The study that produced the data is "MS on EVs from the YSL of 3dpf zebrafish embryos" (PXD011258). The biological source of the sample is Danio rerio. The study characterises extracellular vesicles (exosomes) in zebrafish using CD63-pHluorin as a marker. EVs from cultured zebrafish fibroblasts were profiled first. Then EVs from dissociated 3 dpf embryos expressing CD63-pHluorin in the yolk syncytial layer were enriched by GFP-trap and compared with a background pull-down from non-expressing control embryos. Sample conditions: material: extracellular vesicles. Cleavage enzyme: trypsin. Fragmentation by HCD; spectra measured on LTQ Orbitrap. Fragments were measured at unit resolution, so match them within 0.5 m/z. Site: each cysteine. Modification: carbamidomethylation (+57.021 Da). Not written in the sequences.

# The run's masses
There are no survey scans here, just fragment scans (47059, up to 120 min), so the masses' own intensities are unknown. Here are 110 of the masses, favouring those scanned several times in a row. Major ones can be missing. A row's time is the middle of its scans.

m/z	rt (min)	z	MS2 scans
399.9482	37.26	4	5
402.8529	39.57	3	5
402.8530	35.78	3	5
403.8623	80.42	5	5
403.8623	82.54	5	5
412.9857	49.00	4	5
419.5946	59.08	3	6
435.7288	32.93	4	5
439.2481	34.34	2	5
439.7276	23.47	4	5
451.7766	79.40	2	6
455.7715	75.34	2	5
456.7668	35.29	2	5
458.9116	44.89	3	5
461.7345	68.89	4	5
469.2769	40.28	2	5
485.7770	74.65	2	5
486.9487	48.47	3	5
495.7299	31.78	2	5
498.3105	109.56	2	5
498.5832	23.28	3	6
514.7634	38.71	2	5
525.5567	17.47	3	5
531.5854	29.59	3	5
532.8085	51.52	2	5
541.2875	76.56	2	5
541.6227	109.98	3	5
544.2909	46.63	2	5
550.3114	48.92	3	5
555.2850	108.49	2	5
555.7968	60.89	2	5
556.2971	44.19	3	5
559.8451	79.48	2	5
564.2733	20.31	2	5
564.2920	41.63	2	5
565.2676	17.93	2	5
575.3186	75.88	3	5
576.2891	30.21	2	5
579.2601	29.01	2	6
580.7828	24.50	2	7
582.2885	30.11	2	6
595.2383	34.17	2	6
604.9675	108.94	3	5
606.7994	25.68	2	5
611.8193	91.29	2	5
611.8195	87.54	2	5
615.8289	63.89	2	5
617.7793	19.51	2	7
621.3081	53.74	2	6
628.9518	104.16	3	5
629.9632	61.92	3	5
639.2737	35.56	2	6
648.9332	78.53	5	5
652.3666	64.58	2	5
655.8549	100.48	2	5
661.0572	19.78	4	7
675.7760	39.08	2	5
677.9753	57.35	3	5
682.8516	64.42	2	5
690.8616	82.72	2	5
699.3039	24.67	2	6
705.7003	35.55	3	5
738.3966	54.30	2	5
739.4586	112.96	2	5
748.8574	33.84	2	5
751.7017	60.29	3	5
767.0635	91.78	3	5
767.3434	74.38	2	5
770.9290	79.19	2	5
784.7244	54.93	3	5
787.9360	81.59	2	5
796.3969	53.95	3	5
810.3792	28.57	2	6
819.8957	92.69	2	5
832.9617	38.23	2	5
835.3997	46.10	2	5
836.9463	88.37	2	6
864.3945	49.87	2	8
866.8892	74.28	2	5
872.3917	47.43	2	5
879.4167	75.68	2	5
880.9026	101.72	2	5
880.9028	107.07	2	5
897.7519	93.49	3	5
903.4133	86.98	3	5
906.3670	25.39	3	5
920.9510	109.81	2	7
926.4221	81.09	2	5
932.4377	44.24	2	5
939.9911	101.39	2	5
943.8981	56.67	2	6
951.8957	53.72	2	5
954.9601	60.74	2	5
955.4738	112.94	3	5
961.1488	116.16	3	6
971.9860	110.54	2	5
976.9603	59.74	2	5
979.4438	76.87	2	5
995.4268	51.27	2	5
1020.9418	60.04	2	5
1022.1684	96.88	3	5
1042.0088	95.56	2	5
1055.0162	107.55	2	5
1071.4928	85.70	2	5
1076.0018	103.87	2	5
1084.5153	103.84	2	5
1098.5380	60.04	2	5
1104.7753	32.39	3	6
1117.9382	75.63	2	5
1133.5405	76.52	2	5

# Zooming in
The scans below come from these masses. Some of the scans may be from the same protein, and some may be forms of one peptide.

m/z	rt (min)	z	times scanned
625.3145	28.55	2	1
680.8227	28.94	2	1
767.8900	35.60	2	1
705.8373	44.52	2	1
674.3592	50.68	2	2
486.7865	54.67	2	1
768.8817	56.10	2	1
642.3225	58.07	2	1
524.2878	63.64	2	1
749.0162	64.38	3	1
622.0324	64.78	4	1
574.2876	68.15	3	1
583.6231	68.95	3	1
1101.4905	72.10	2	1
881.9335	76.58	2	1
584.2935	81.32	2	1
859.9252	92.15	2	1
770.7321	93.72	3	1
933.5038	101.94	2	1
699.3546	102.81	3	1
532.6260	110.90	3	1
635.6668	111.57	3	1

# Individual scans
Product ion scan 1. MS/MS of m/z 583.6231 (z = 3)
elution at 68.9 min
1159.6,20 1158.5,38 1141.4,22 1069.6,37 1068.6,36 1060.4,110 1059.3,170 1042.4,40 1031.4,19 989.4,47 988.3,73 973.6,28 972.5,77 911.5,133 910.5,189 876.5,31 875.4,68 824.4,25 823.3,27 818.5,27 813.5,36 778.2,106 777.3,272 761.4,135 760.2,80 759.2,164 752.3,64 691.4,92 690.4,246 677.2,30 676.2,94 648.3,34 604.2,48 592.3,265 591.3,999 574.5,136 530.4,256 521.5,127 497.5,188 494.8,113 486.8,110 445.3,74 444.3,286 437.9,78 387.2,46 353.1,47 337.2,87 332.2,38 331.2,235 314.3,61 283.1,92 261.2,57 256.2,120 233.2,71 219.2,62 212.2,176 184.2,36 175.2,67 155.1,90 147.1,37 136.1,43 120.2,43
Peak assignments: 175.2 y1 +R | 331.2 y3 +VG | 444.3 y4 +I | 591.3 y5 +F | 690.4 y6 +V | 761.4 y7 +A | 875.4 y8 +N | 972.5 y9 +P | 486.8 y9^2+ | 353.1 b3 +NTH | 676.2 b5 +CY | 777.3 b6 +T | 988.3 b8 +PN | 494.8 b8^2+ | 1059.3 b9 +A | 530.4 b9^2+ | 1158.5 b10 +V | 1042.4 b9-NH3 | 1141.4 b10-NH3 | 759.2 b13^2+ or b6-H2O | 136.1 imm. Y | 445.3 y4 isotope | 592.3 y5 isotope | 677.2 b5 isotope | 691.4 y6 isotope | 778.2 b6 isotope | 876.5 y8 isotope | 973.6 y9 isotope | 989.4 b8 isotope | 1060.4 b9 isotope | 1159.6 b10 isotope
Peptide call: NTHCYTPNAVFIVGR
Estimated confidence: 99%
Protein: a variant or close relative of L-rhamnose-binding lectin ELEL-1-like (si:dkeyp-98a7.7, A0AC58IHW5)

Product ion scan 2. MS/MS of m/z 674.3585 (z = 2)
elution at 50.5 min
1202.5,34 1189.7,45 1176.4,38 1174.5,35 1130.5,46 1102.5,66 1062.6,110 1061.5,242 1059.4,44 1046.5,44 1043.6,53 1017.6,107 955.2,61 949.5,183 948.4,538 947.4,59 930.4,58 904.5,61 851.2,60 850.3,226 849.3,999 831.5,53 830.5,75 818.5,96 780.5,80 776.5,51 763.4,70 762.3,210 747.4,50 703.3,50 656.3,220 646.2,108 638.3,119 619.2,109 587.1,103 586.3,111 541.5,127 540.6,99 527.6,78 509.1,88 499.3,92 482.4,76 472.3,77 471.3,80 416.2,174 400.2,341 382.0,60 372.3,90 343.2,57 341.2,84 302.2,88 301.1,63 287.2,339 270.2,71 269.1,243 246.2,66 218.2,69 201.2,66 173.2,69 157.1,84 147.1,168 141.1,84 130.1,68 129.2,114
Peak assignments: 147.1 y1 +K | 246.2 y2 +V | 416.2 y4 +GL | 762.3 y8 | 849.3 y9 +S | 948.4 y10 +V | 1061.5 y11 +L | 1189.7 y12 +Q | 287.2 b3 +GTQ | 400.2 b4 +L | 499.3 b5 +V | 586.3 b6 +S | 1102.5 b12 | 341.2 y3-H2O | 930.4 y10-H2O | 1043.6 y11-H2O | 141.1 b2-H2O | 269.1 b3-H2O | 656.3 b7-NH3 | 372.3 a4 | 471.3 a5 | 763.4 y8 isotope | 850.3 y9 isotope | 949.5 y10 isotope | 1062.6 y11 isotope
Peptide call: GTQLVSSGSDGLVK
Estimated confidence: 99%
Protein: Transducin beta-like protein 3 (tbl3, Q5U3Q5)

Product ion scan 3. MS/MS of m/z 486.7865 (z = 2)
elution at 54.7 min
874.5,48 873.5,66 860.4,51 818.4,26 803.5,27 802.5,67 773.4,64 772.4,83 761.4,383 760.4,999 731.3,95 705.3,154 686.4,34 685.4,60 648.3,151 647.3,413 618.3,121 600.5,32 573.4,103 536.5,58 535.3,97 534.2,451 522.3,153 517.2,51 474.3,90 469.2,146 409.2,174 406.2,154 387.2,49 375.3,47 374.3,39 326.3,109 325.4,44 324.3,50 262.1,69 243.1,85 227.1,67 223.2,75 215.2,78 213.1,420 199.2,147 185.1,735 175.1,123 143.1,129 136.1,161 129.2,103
Peak assignments: 175.1 y1 +R | 406.2 y3 +AC | 534.2 y4 +Q | 647.3 y5 +I | 324.3 y5^2+ | 760.4 y6 +L | 873.5 y7 +I | 213.1 b2 +VI | 326.3 b3 +L | 517.2 y4-NH3 | 185.1 a2 | 535.3 y4 isotope | 648.3 y5 isotope | 761.4 y6 isotope | 874.5 y7 isotope
Peptide call: VILIQACR
Estimated confidence: 99%
Protein: Caspase a (caspa, Q9I9L7) (or a close relative)

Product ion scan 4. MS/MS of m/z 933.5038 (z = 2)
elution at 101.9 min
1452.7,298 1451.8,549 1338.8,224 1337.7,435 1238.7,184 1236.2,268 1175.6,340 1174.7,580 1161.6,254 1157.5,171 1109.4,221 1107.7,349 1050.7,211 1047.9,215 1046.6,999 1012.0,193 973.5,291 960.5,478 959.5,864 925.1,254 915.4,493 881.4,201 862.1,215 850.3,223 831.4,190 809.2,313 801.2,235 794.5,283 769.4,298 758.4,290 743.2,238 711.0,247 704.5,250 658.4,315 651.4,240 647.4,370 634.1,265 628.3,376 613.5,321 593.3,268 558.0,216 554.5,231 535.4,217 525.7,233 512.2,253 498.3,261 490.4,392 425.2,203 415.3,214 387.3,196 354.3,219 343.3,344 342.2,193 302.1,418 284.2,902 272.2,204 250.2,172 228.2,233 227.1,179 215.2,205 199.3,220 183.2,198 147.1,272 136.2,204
Peak assignments: 147.1 y1 +K | 343.3 y3 +PV | 490.4 y4 +F | 959.5 y9 | 1046.6 y10 +S | 1174.7 y11 +Q | 1337.7 y12 +Y | 1451.8 y13 +N | 302.1 b3 +STI | 415.3 b4 +L | 228.2 y2-H2O | 284.2 b3-H2O | 512.2 b5-NH3 | 387.3 a4 | 136.2 imm. Y | 960.5 y9 isotope | 1175.6 y11 isotope | 1338.8 y12 isotope | 1452.7 y13 isotope
Peptide call: STILNYQSPTTGLFPVK
Estimated confidence: 99%
Protein: Phosphorylase b kinase regulatory subunit (phkb, A0A8M2BDU6)

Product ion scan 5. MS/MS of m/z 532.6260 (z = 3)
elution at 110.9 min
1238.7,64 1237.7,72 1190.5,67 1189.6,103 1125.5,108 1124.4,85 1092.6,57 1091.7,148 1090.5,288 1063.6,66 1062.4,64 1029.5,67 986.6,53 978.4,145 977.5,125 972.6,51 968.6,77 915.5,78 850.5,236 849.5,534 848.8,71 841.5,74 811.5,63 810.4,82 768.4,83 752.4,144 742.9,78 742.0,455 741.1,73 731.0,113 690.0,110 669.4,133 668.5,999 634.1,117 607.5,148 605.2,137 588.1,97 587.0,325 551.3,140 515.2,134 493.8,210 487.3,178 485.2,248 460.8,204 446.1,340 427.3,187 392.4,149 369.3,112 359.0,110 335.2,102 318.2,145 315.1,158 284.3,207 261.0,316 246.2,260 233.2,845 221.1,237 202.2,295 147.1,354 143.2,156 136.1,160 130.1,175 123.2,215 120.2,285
Peak assignments: 147.1 y1 +K | 246.2 y2 +V | 605.2 y5 +VFL | 752.4 y6 +F | 849.5 y7 +P | 986.6 y8 +H | 493.8 y8^2+ | 551.3 y9^2+ +D | 587.0 y10^2+ +A | 668.5 y11^2+ +Y | 446.1 y11^3+ | 742.0 y12^2+ +F | 261.0 b2 +LF | 1090.5 b9 | 1237.7 b10 +F | 130.1 y1-NH3 | 487.3 b8-H2O^2+ | 233.2 a2 | 136.1 imm. Y | 850.5 y7 isotope | 1091.7 b9 isotope | 1238.7 b10 isotope
Peptide call: LFYADHPFVFLVK
Estimated confidence: 99%
Protein: Serpin H1 (serpinh1a, A8WFU6)

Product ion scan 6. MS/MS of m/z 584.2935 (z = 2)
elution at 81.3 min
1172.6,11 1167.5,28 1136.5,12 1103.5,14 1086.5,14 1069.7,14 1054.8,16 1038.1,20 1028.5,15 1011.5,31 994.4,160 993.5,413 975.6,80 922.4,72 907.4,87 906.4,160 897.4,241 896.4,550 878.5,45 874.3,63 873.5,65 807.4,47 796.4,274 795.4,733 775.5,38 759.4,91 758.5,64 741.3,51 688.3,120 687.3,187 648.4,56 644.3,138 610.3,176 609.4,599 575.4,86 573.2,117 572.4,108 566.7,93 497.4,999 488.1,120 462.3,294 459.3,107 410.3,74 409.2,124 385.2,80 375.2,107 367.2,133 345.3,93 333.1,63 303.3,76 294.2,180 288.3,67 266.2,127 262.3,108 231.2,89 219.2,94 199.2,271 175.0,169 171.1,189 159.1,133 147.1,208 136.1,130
Peak assignments: 262.3 y2 +SR | 375.2 y3 +L | 462.3 y4 +S | 609.4 y5 +F | 795.4 y6 +W | 896.4 y7 +T | 993.5 y8 +P | 497.4 y8^2+ | 906.4 b8 | 147.1 a2 | 175.0 b2 or y1 | 575.4 precursor-H2O^2+ | 159.1 imm. W | 610.3 y5 isotope | 796.4 y6 isotope | 897.4 y7 isotope | 907.4 b8 isotope | 994.4 y8 isotope
Peptide call: SSPTWFSLSR
Estimated confidence: 99%
Protein: Sodium/potassium-transporting ATPase subunit alpha (atp1a2a, Q9DGL5)

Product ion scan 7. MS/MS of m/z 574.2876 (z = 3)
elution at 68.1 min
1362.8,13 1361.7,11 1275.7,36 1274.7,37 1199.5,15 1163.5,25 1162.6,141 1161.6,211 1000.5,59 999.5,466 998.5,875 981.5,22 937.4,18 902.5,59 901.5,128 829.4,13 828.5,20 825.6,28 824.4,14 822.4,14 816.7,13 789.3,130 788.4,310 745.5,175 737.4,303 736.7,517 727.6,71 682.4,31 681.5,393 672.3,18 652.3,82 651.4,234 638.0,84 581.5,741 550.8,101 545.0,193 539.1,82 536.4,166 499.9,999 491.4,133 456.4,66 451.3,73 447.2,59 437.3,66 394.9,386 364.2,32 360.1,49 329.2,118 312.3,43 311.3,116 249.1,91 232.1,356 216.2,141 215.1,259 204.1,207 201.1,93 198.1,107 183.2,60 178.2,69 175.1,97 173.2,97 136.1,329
Peak assignments: 175.1 y1 +R | 437.3 y3 +YV | 536.4 y4 +V | 651.4 y5 +D | 788.4 y6 +H | 394.9 y6^2+ | 901.5 y7 +L | 451.3 y7^2+ | 998.5 y8 +P | 499.9 y8^2+ | 1161.6 y9 +Y | 581.5 y9^2+ | 1274.7 y10 +I | 638.0 y10^2+ | 1361.7 y11 +S | 681.5 y11^2+ | 745.5 y12^2+ +Q | 825.6 y13^2+ +C | 550.8 y13^3+ | 232.1 b2 +AC | 360.1 b3 +Q | 447.2 b4 +S | 981.5 y8-NH3 | 204.1 a2 | 136.1 imm. Y | 652.3 y5 isotope | 789.3 y6 isotope | 902.5 y7 isotope | 999.5 y8 isotope | 1162.6 y9 isotope | 1275.7 y10 isotope
Peptide call: ACQSIYPLHDVYVR
Estimated confidence: 99%
Protein: Small ribosomal subunit protein eS1 (rps3a, Q6PBY1)

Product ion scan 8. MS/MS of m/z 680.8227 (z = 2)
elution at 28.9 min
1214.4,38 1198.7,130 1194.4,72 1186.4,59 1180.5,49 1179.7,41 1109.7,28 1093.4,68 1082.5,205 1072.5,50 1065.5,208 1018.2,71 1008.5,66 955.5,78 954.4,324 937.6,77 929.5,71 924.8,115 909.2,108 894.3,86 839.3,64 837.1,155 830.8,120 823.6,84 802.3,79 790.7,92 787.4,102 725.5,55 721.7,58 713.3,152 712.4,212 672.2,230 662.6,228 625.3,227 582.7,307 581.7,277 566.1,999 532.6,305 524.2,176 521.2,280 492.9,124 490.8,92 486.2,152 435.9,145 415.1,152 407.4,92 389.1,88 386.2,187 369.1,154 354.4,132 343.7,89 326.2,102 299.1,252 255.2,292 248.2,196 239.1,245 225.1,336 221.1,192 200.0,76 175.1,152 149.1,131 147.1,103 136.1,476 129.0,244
Peak assignments: 147.1 y1 +K | 248.2 y2 +T | 524.2 y4 +YI | 625.3 y5 +T | 712.4 y6 +S | 954.4 y8 +NQ | 1082.5 y9 +Q | 521.2 b4 | 1214.4 b10 | 129.0 y1-H2O | 937.6 y8-NH3 | 1065.5 y9-NH3 | 1179.7 y10-H2O | 1180.5 y10-NH3 | 389.1 b3-H2O | 1186.4 a10 | 955.5 y8 isotope
Peptide call: YDQNQSTYITK
Estimated confidence: 99%
Protein: Poly(A)-specific ribonuclease PARN (parn, Q7ZU92)

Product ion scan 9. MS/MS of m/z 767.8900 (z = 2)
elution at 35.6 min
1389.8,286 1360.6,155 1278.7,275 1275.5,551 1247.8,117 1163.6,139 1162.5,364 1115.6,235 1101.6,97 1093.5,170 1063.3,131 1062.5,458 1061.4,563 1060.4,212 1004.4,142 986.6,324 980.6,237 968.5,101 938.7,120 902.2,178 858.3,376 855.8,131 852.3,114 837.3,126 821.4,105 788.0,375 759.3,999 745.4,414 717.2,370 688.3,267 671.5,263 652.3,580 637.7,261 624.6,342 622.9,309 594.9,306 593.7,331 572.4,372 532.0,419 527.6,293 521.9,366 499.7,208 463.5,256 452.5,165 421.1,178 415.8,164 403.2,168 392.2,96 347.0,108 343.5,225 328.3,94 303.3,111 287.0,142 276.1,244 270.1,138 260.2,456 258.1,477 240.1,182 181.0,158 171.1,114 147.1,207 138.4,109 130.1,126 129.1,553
Peak assignments: 147.1 y1 +K | 260.2 y2 +L | 1061.4 y11 | 1162.5 y12 +T | 258.1 b2 +TR | 717.2 b7 | 1004.4 b10 +ASE | 1275.5 b13 +SAL | 129.1 y1-H2O | 240.1 b2-H2O | 858.3 b9-NH3 | 1360.6 a14 | 759.3 precursor-H2O^2+ | 1062.5 y11 isotope | 1163.6 y12 isotope
Peptide call: TRDTAGDASESALLK
Estimated confidence: 99%
Protein: Sodium/potassium-transporting ATPase subunit alpha (atp1a2a, Q9DGL5)

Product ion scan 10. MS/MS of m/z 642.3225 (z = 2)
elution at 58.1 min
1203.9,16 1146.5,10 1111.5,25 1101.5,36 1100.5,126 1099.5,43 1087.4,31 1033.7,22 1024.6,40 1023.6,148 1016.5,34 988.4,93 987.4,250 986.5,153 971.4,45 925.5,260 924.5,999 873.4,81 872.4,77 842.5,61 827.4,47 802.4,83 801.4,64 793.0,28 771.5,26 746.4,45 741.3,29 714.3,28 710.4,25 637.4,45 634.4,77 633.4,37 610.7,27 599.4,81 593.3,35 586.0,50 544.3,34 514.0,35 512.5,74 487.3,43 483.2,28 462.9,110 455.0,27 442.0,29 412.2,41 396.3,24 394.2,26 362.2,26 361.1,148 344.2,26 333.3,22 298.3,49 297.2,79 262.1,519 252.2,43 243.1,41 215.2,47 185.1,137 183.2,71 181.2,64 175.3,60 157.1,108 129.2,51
Peak assignments: 175.3 y1 +R | 714.3 y5 | 801.4 y6 +S | 872.4 y7 +A | 986.5 y8 +N | 1099.5 y9 +I | 185.1 b2 +SP | 412.2 b4 +IN | 483.2 b5 +A | 394.2 b4-H2O | 827.4 b8-H2O | 157.1 a2 or y1-H2O | 633.4 precursor-H2O^2+
Peptide call: SPINASQFYTR
Estimated confidence: 90%
Protein: Transmembrane protein 179B (tmem179b, Q7T392)

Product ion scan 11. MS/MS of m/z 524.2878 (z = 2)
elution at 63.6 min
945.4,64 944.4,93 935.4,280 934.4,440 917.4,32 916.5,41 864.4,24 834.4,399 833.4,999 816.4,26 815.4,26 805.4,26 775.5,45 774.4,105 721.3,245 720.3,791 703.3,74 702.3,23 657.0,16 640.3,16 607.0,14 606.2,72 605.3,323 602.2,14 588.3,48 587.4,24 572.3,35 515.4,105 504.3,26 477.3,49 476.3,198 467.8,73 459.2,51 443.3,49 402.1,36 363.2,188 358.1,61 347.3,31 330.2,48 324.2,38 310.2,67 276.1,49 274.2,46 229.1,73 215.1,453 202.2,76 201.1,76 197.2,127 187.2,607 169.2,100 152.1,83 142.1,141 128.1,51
Peak assignments: 276.1 y2 +TR | 363.2 y3 +S | 476.3 y4 +L | 605.3 y5 +E | 720.3 y6 +D | 833.4 y7 +L | 934.4 y8 +T | 467.8 y8^2+ | 215.1 b2 +LT | 443.3 b4 +LD | 572.3 b5 +E | 459.2 y4-NH3 | 587.4 y5-H2O | 588.3 y5-NH3 | 702.3 y6-H2O | 703.3 y6-NH3 | 815.4 y7-H2O | 816.4 y7-NH3 | 916.5 y8-H2O | 197.2 b2-H2O | 310.2 b3-H2O | 187.2 a2 | 515.4 precursor-H2O^2+ | 477.3 y4 isotope | 606.2 y5 isotope | 721.3 y6 isotope | 834.4 y7 isotope | 935.4 y8 isotope
Peptide call: LTLDELSTR
Estimated confidence: 99%
Protein: Sodium/potassium-transporting ATPase subunit alpha (atp1a2a, Q9DGL5)

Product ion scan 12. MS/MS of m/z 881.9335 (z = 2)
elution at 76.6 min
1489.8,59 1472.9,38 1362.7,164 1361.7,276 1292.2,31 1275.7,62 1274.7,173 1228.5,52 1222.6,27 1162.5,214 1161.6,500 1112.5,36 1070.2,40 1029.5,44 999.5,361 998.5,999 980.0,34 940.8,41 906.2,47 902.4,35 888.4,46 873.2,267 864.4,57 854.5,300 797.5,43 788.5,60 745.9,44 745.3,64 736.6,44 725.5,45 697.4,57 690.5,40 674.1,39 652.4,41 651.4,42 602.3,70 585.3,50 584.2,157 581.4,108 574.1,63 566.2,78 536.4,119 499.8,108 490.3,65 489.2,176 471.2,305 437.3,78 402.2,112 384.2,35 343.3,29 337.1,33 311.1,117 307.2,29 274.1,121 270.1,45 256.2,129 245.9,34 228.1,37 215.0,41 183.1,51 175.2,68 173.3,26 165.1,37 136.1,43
Against scan 7, the neutral mass is about 42.01 Da heavier. Recurring here: that scan's y5, y6, y8, y8^2+, y9, y9^2+, y10 and y11. Moved by the same mass: that scan's b3 to 402.2, b4 to 489.2.
Peak assignments: 175.2 y1 +R | 437.3 y3 +YV | 536.4 y4 +V | 651.4 y5 +D | 788.5 y6 +H | 998.5 y8 +PL | 499.8 y8^2+ | 1161.6 y9 +Y | 581.4 y9^2+ | 1274.7 y10 +I | 1361.7 y11 +S | 402.2 b3 +(ac)-ACQ | 489.2 b4 +S | 602.3 b5 +I | 1112.5 b9 | 384.2 b3-H2O | 471.2 b4-H2O | 584.2 b5-H2O | 256.2 y2-H2O or b2-H2O | 274.1 b2 or y2 | 873.2 precursor-H2O^2+ | 136.1 imm. Y | 490.3 b4 isotope | 999.5 y8 isotope | 1162.5 y9 isotope | 1275.7 y10 isotope | 1362.7 y11 isotope
Peptide call: (ac)-ACQSIYPLHDVYVR
Estimated confidence: 85%
Alternative assignments: something else (15%)
Protein: Small ribosomal subunit protein eS1 (rps3a, Q6PBY1)

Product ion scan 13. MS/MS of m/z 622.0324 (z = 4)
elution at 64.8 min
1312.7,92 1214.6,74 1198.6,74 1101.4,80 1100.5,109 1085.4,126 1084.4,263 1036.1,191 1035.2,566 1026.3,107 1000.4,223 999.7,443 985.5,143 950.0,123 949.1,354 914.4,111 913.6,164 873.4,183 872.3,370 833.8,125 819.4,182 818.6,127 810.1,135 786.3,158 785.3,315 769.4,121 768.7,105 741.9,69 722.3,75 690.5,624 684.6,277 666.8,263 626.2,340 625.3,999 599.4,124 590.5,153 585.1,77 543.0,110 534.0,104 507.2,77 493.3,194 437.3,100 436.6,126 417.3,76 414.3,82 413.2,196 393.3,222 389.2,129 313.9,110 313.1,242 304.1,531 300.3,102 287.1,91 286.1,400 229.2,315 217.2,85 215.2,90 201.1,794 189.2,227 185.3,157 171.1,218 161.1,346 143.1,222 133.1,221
Peak assignments: 413.2 y3 +HTR | 625.3 y5 +PD | 313.1 y5^2+ | 785.3 y6 +C | 393.3 y6^2+ | 872.3 y7 +S | 985.5 y8 +L | 493.3 y8^2+ | 1100.5 y9 +D | 1312.7 y11 +VL | 833.8 y14^2+ +EHS | 913.6 y15^2+ +C | 949.1 y16^2+ +A | 999.7 y17^2+ +T | 666.8 y17^3+ | 1035.2 y18^2+ +A | 690.5 y18^3+ | 189.2 b2 +ST | 304.1 b3 +D | 417.3 b4 +I | 171.1 b2-H2O | 286.1 b3-H2O | 741.9 b14-H2O^2+ | 161.1 a2 | 626.2 y5 isotope | 786.3 y6 isotope | 873.4 y7 isotope | 1101.4 y9 isotope
Peptide call: STDIATACEHSVLDLSCPDHTR
Estimated confidence: 99%
Protein: L-rhamnose-binding lectin ELEL-1-like (si:dkeyp-98a7.7, A0AC58IHW5)

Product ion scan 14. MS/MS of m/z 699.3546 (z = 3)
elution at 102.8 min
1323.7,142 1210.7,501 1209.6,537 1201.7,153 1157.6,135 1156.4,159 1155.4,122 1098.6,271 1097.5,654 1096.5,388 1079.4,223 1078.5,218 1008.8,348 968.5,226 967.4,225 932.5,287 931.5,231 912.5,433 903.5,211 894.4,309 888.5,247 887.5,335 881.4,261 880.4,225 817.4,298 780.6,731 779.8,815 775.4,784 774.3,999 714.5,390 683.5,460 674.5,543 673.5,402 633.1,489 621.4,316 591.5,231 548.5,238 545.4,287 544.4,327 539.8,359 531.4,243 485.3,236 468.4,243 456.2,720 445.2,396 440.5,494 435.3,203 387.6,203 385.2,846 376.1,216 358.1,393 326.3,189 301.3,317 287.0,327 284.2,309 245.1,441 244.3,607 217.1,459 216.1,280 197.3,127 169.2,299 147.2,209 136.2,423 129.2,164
Peak assignments: 147.2 y1 +K | 244.3 y2 +P | 358.1 y3 +N | 445.2 y4 +S | 544.4 y5 +V | 673.5 y6 +E | 774.3 y7 +T | 387.6 y7^2+ | 887.5 y8 +L | 880.4 b8 | 967.4 b9 +S | 1096.5 b10 +E | 1209.6 b11 +L | 1078.5 b10-H2O | 1079.4 b10-NH3 | 817.4 b15-H2O^2+ | 217.1 a2 | 1210.7 b11 isotope
Peptide call: DEQLHSGLSELLTEVSNPK
Estimated confidence: 99%
Protein: Serpin H1 (serpinh1a, A8WFU6)

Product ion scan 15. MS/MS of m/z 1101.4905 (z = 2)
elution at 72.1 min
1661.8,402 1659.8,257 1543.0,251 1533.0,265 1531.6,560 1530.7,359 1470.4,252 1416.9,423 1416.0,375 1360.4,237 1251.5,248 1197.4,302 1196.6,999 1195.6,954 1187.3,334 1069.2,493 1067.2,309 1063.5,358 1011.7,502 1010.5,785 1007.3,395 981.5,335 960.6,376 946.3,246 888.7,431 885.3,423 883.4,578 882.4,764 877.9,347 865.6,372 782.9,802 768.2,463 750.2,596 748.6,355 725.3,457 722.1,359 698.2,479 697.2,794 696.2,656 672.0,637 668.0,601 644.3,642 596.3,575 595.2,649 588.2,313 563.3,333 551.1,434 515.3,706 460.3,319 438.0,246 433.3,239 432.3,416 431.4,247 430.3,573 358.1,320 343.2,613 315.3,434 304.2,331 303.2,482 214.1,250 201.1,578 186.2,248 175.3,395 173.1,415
Peak assignments: 175.3 y1 +R | 303.2 y2 +Q | 432.3 y3 +E | 595.2 y4 +Y | 696.2 y5 +T | 882.4 y6 +W | 1010.5 y7 +Q | 1195.6 y9 +GQ | 1530.7 y12 +DGY | 1659.8 y13 +E | 201.1 b2 +TV | 315.3 b3 +N | 430.3 b4 +D | 1007.3 b9 | 173.1 a2
Peptide call: TVNDLEDGYGQQWTYEQR
Estimated confidence: 99%
Protein: Sodium/potassium-transporting ATPase subunit alpha (atp1a2a, Q9DGL5)

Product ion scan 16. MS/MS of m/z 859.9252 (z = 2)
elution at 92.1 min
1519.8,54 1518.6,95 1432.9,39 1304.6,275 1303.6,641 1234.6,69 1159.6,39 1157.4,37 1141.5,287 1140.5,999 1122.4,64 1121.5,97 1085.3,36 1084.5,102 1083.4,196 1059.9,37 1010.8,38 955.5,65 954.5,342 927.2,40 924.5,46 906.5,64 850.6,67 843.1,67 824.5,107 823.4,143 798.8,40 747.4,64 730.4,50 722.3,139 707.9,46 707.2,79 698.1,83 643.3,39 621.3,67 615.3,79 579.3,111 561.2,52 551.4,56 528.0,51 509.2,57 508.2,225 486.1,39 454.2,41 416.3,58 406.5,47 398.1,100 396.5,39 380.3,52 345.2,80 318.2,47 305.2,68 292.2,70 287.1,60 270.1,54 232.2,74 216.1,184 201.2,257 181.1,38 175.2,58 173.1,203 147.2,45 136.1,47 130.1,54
Peak assignments: 175.2 y1 +R | 232.2 y2 +G | 345.2 y3 +L | 508.2 y4 +Y | 621.3 y5 +I | 722.3 y6 +T | 823.4 y7 +T | 954.5 y8 +M | 1083.4 y9 +E | 1140.5 y10 +G | 1303.6 y11 +Y | 1518.6 y13 +SQ | 201.2 b2 +SL | 416.3 b4 +SQ | 579.3 b5 +Y | 643.3 y11-H2O^2+ | 270.1 b3-H2O | 398.1 b4-H2O | 561.2 b5-H2O | 747.4 b7-H2O | 173.1 a2 | 136.1 imm. Y | 509.2 y4 isotope | 955.5 y8 isotope | 1084.5 y9 isotope | 1141.5 y10 isotope | 1304.6 y11 isotope | 1519.8 y13 isotope
Peptide call: SLSQYGEMTTIYLGR
Estimated confidence: 99%
Protein: Cytochrome P450 2AA8 (cyp2aa8, A0A0R4IP03)

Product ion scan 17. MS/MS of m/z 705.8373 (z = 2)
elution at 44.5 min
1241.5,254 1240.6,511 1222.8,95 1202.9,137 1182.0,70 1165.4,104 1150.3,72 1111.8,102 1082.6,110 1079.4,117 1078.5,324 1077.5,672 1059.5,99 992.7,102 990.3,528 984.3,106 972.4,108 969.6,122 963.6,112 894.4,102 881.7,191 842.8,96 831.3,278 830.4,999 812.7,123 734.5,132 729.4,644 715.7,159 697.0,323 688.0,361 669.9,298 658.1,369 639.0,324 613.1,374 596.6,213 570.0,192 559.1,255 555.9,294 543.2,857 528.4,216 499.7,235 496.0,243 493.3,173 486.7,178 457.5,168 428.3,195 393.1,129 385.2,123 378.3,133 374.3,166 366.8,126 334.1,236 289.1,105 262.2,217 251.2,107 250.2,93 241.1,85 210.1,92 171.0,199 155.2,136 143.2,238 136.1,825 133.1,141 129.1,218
Peak assignments: 262.2 y2 +SR | 543.2 y5 +PAL | 729.4 y7 +GE | 830.4 y8 +T | 990.3 y9 +C | 496.0 y9^2+ | 1077.5 y10 +S | 1240.6 y11 +Y | 171.0 b2 +AV | 334.1 b3 +Y | 428.3 y4-H2O | 972.4 y9-H2O | 1059.5 y10-H2O | 143.2 a2 | 393.1 a4 | 697.0 precursor-H2O^2+ | 136.1 imm. Y | 831.3 y8 isotope | 1078.5 y10 isotope | 1241.5 y11 isotope
Peptide call: AVYSCTGEPALSR
Estimated confidence: 99%
Protein: DNA-directed RNA polymerase subunit (polr3a, A0A8M9PWI3)

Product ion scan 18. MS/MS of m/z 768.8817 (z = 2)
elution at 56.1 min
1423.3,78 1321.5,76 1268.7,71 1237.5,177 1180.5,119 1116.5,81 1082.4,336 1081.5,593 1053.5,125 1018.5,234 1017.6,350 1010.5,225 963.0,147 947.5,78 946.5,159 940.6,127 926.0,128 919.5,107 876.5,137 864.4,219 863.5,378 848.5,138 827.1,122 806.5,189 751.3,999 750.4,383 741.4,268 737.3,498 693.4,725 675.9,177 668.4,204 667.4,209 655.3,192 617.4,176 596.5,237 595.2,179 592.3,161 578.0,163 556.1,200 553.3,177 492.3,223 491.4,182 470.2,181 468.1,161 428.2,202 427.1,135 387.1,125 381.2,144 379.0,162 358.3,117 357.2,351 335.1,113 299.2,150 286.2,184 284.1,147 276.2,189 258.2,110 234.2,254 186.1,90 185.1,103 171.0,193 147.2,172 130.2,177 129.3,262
Peak assignments: 147.2 y1 +K | 234.2 y2 +S | 592.3 y6 | 693.4 y7 +T | 806.5 y8 +I | 863.5 y9 +G | 1010.5 y10 +M(ox) | 1081.5 y11 +A | 1180.5 y12 +V | 1237.5 y13 +G | 675.9 y14^2+ +I | 357.2 b4 | 428.2 a5 | 358.3 b4 isotope | 864.4 y9 isotope | 1082.4 y11 isotope
Peptide call: ADIGVAM(ox)GITGSDVSK
Estimated confidence: 99%
Protein: Sodium/potassium-transporting ATPase subunit alpha (atp1a2a, Q9DGL5)

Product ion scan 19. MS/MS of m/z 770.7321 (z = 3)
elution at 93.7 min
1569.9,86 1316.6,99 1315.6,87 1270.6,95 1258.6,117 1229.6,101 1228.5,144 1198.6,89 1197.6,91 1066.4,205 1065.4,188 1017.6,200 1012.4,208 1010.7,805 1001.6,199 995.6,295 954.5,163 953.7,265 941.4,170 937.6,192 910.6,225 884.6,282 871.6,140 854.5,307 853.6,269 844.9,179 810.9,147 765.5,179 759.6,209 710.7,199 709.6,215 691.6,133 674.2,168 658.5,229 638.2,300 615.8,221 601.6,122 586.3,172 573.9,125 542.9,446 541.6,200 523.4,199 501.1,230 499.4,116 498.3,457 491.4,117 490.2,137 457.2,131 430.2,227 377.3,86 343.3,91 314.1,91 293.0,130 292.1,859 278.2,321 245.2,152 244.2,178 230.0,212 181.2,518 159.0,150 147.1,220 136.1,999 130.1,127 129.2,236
Peak assignments: 147.1 y1 +K | 278.2 y2 +M | 377.3 y3 +V | 490.2 y4 +L | 995.6 y9 | 498.3 y9^2+ | 1197.6 y11 +DS | 953.7 y17^2+ | 292.1 b2 +YQ | 871.6 b7 | 1228.5 b10 +LED | 1315.6 b11 +S | 658.5 b11^2+ | 854.5 b15^2+ | 129.2 y1-H2O | 853.6 y15^2+ or b7-H2O | 136.1 imm. Y | 1229.6 b10 isotope
Peptide call: YQLSIHELEDSPTGHLLVMK
Estimated confidence: 99%
Protein: Sodium/potassium-transporting ATPase subunit alpha (atp1a2a, Q9DGL5)

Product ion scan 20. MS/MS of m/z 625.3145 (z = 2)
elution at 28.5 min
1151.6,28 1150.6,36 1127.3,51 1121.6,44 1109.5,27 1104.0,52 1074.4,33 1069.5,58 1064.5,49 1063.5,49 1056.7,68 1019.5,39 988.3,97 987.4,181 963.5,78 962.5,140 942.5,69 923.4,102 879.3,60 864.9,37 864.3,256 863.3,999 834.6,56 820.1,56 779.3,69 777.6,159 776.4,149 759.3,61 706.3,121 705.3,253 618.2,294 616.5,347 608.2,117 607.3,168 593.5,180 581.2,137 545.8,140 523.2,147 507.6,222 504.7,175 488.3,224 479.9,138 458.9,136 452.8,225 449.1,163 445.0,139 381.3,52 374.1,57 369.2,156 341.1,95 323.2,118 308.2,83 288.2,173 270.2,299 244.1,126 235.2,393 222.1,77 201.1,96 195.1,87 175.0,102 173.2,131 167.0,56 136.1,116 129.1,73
Peak assignments: 175.0 y1 +R | 618.2 y5 | 705.3 y6 +S | 776.4 y7 +A | 863.3 y8 +S | 962.5 y9 +V | 1063.5 y10 +T | 1150.6 y11 +S | 288.2 b3 +VST | 759.3 y7-NH3 | 270.2 b3-H2O | 369.2 b4-H2O | 616.5 precursor-H2O^2+ | 706.3 y6 isotope | 864.3 y8 isotope | 963.5 y9 isotope | 1151.6 y11 isotope
Peptide call: VSTVSASPSCVR
Estimated confidence: 99%
Protein: Glypican-4 precursor (gpc4, B3DJ94)

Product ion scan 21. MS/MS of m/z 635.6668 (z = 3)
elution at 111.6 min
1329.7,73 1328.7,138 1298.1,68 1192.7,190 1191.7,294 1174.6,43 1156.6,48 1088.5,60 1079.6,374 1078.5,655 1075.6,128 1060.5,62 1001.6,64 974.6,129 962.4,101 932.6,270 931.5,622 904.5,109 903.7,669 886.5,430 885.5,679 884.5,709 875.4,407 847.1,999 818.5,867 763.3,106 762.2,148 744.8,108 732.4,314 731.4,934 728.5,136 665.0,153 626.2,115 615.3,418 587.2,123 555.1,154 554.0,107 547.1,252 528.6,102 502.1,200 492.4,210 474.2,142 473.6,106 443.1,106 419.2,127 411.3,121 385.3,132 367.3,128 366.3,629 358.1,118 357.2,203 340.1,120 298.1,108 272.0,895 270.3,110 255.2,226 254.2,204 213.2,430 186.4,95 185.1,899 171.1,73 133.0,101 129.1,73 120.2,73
Peak assignments: 272.0 y2 +PR | 419.2 y3 +F | 731.4 y6 +PSQ | 366.3 y6^2+ | 818.5 y7 +S | 931.5 y8 +L | 1078.5 y9 +F | 1191.7 y10 +L | 1328.7 y11 +H | 665.0 y11^2+ | 744.8 y12^2+ +C | 847.1 y14^2+ +GF | 903.7 y15^2+ +L | 213.2 b2 +VL | 270.3 b3 +G | 974.6 b8 | 1174.6 b10 +LS | 254.2 y2-H2O | 255.2 y2-NH3 | 1060.5 y9-H2O | 1156.6 b10-H2O | 185.1 a2 | 120.2 imm. F | 732.4 y6 isotope | 932.6 y8 isotope | 1079.6 y9 isotope | 1192.7 y10 isotope | 1329.7 y11 isotope
Peptide call: VLGFCHLFLSPSQFPR
Estimated confidence: 99%
Protein: Sodium/potassium-transporting ATPase subunit alpha (atp1a2a, Q9DGL5)

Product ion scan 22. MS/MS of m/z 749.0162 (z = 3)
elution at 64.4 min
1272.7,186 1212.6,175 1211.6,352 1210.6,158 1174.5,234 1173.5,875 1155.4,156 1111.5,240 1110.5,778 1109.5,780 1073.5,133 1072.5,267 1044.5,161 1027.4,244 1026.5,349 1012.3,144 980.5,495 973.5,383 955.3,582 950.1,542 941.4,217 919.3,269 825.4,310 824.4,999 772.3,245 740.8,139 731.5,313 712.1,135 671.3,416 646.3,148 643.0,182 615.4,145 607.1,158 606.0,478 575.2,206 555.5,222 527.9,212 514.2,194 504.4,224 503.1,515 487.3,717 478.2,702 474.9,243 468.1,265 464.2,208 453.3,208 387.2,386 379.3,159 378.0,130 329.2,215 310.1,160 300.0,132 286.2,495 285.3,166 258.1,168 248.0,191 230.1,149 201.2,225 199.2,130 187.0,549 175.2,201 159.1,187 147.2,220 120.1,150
Peak assignments: 147.2 y1 +K | 310.1 y2 +Y | 468.1 y4 +GT | 824.4 y7 +PCV | 1026.5 y9 +SD | 1173.5 y10 +F | 1272.7 y11 +V | 159.1 b2^2+ +RC | 503.1 b4 +SV | 671.3 b6 +PA | 772.3 b7 +T | 973.5 b9 +NS | 487.3 b9^2+ | 1072.5 b10 +V | 527.9 b10-H2O^2+ | 120.1 imm. F | 825.4 y7 isotope | 1027.4 y9 isotope | 1073.5 b10 isotope | 1174.5 y10 isotope
Peptide call: RCSVPATNSVFSDPCVGTYK
Estimated confidence: 99%
Protein: L-rhamnose-binding lectin ELEL-1-like (si:dkeyp-98a7.7, A0AC58IHW5)

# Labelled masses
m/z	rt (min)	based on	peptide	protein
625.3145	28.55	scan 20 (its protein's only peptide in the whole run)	VSTVSASPSCVR	gpc4 (rests on one peptide)
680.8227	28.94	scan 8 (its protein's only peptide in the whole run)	YDQNQSTYITK	parn (rests on one peptide)
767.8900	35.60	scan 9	TRDTAGDASESALLK	atp1a2a
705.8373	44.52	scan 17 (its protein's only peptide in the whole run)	AVYSCTGEPALSR	polr3a (rests on one peptide)
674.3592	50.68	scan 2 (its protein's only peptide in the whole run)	GTQLVSSGSDGLVK	tbl3 (rests on one peptide)
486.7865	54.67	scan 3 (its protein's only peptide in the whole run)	VILIQACR	caspa (or a close relative) (rests on one peptide)
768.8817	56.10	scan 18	ADIGVAM(ox)GITGSDVSK	atp1a2a
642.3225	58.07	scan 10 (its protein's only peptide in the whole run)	SPINASQFYTR	tmem179b (rests on one peptide)
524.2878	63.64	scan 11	LTLDELSTR	atp1a2a
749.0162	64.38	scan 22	RCSVPATNSVFSDPCVGTYK	si:dkeyp-98a7.7
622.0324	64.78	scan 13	STDIATACEHSVLDLSCPDHTR	si:dkeyp-98a7.7
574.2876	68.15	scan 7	ACQSIYPLHDVYVR	rps3a
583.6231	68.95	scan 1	NTHCYTPNAVFIVGR	a variant or close relative of si:dkeyp-98a7.7
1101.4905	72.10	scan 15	TVNDLEDGYGQQWTYEQR	atp1a2a
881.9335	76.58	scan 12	(ac)-ACQSIYPLHDVYVR	rps3a
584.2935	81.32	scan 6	SSPTWFSLSR	atp1a2a
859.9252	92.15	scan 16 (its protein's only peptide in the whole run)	SLSQYGEMTTIYLGR	cyp2aa8 (rests on one peptide)
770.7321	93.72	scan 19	YQLSIHELEDSPTGHLLVMK	atp1a2a
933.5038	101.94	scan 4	STILNYQSPTTGLFPVK	phkb
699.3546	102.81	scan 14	DEQLHSGLSELLTEVSNPK	serpinh1a
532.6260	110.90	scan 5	LFYADHPFVFLVK	serpinh1a
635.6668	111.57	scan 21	VLGFCHLFLSPSQFPR	atp1a2a

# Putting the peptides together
- Scans 1, 13 and 22: 3 peptides of L-rhamnose-binding lectin ELEL-1-like (si:dkeyp-98a7.7, A0AC58IHW5) or of its close relatives.
- Scans 5 and 14: 2 peptides of Serpin H1 (serpinh1a, A8WFU6). These scans cover residues 89-107 and 366-378 of its 403 residues.
- Scans 6, 9, 11, 15, 18, 19 and 21: 7 peptides of Sodium/potassium-transporting ATPase subunit alpha (atp1a2a, Q9DGL5). These scans cover residues 41-49, 409-418, 439-453, 483-502, 546-561, 722-737 and 888-905 of its 1017 residues.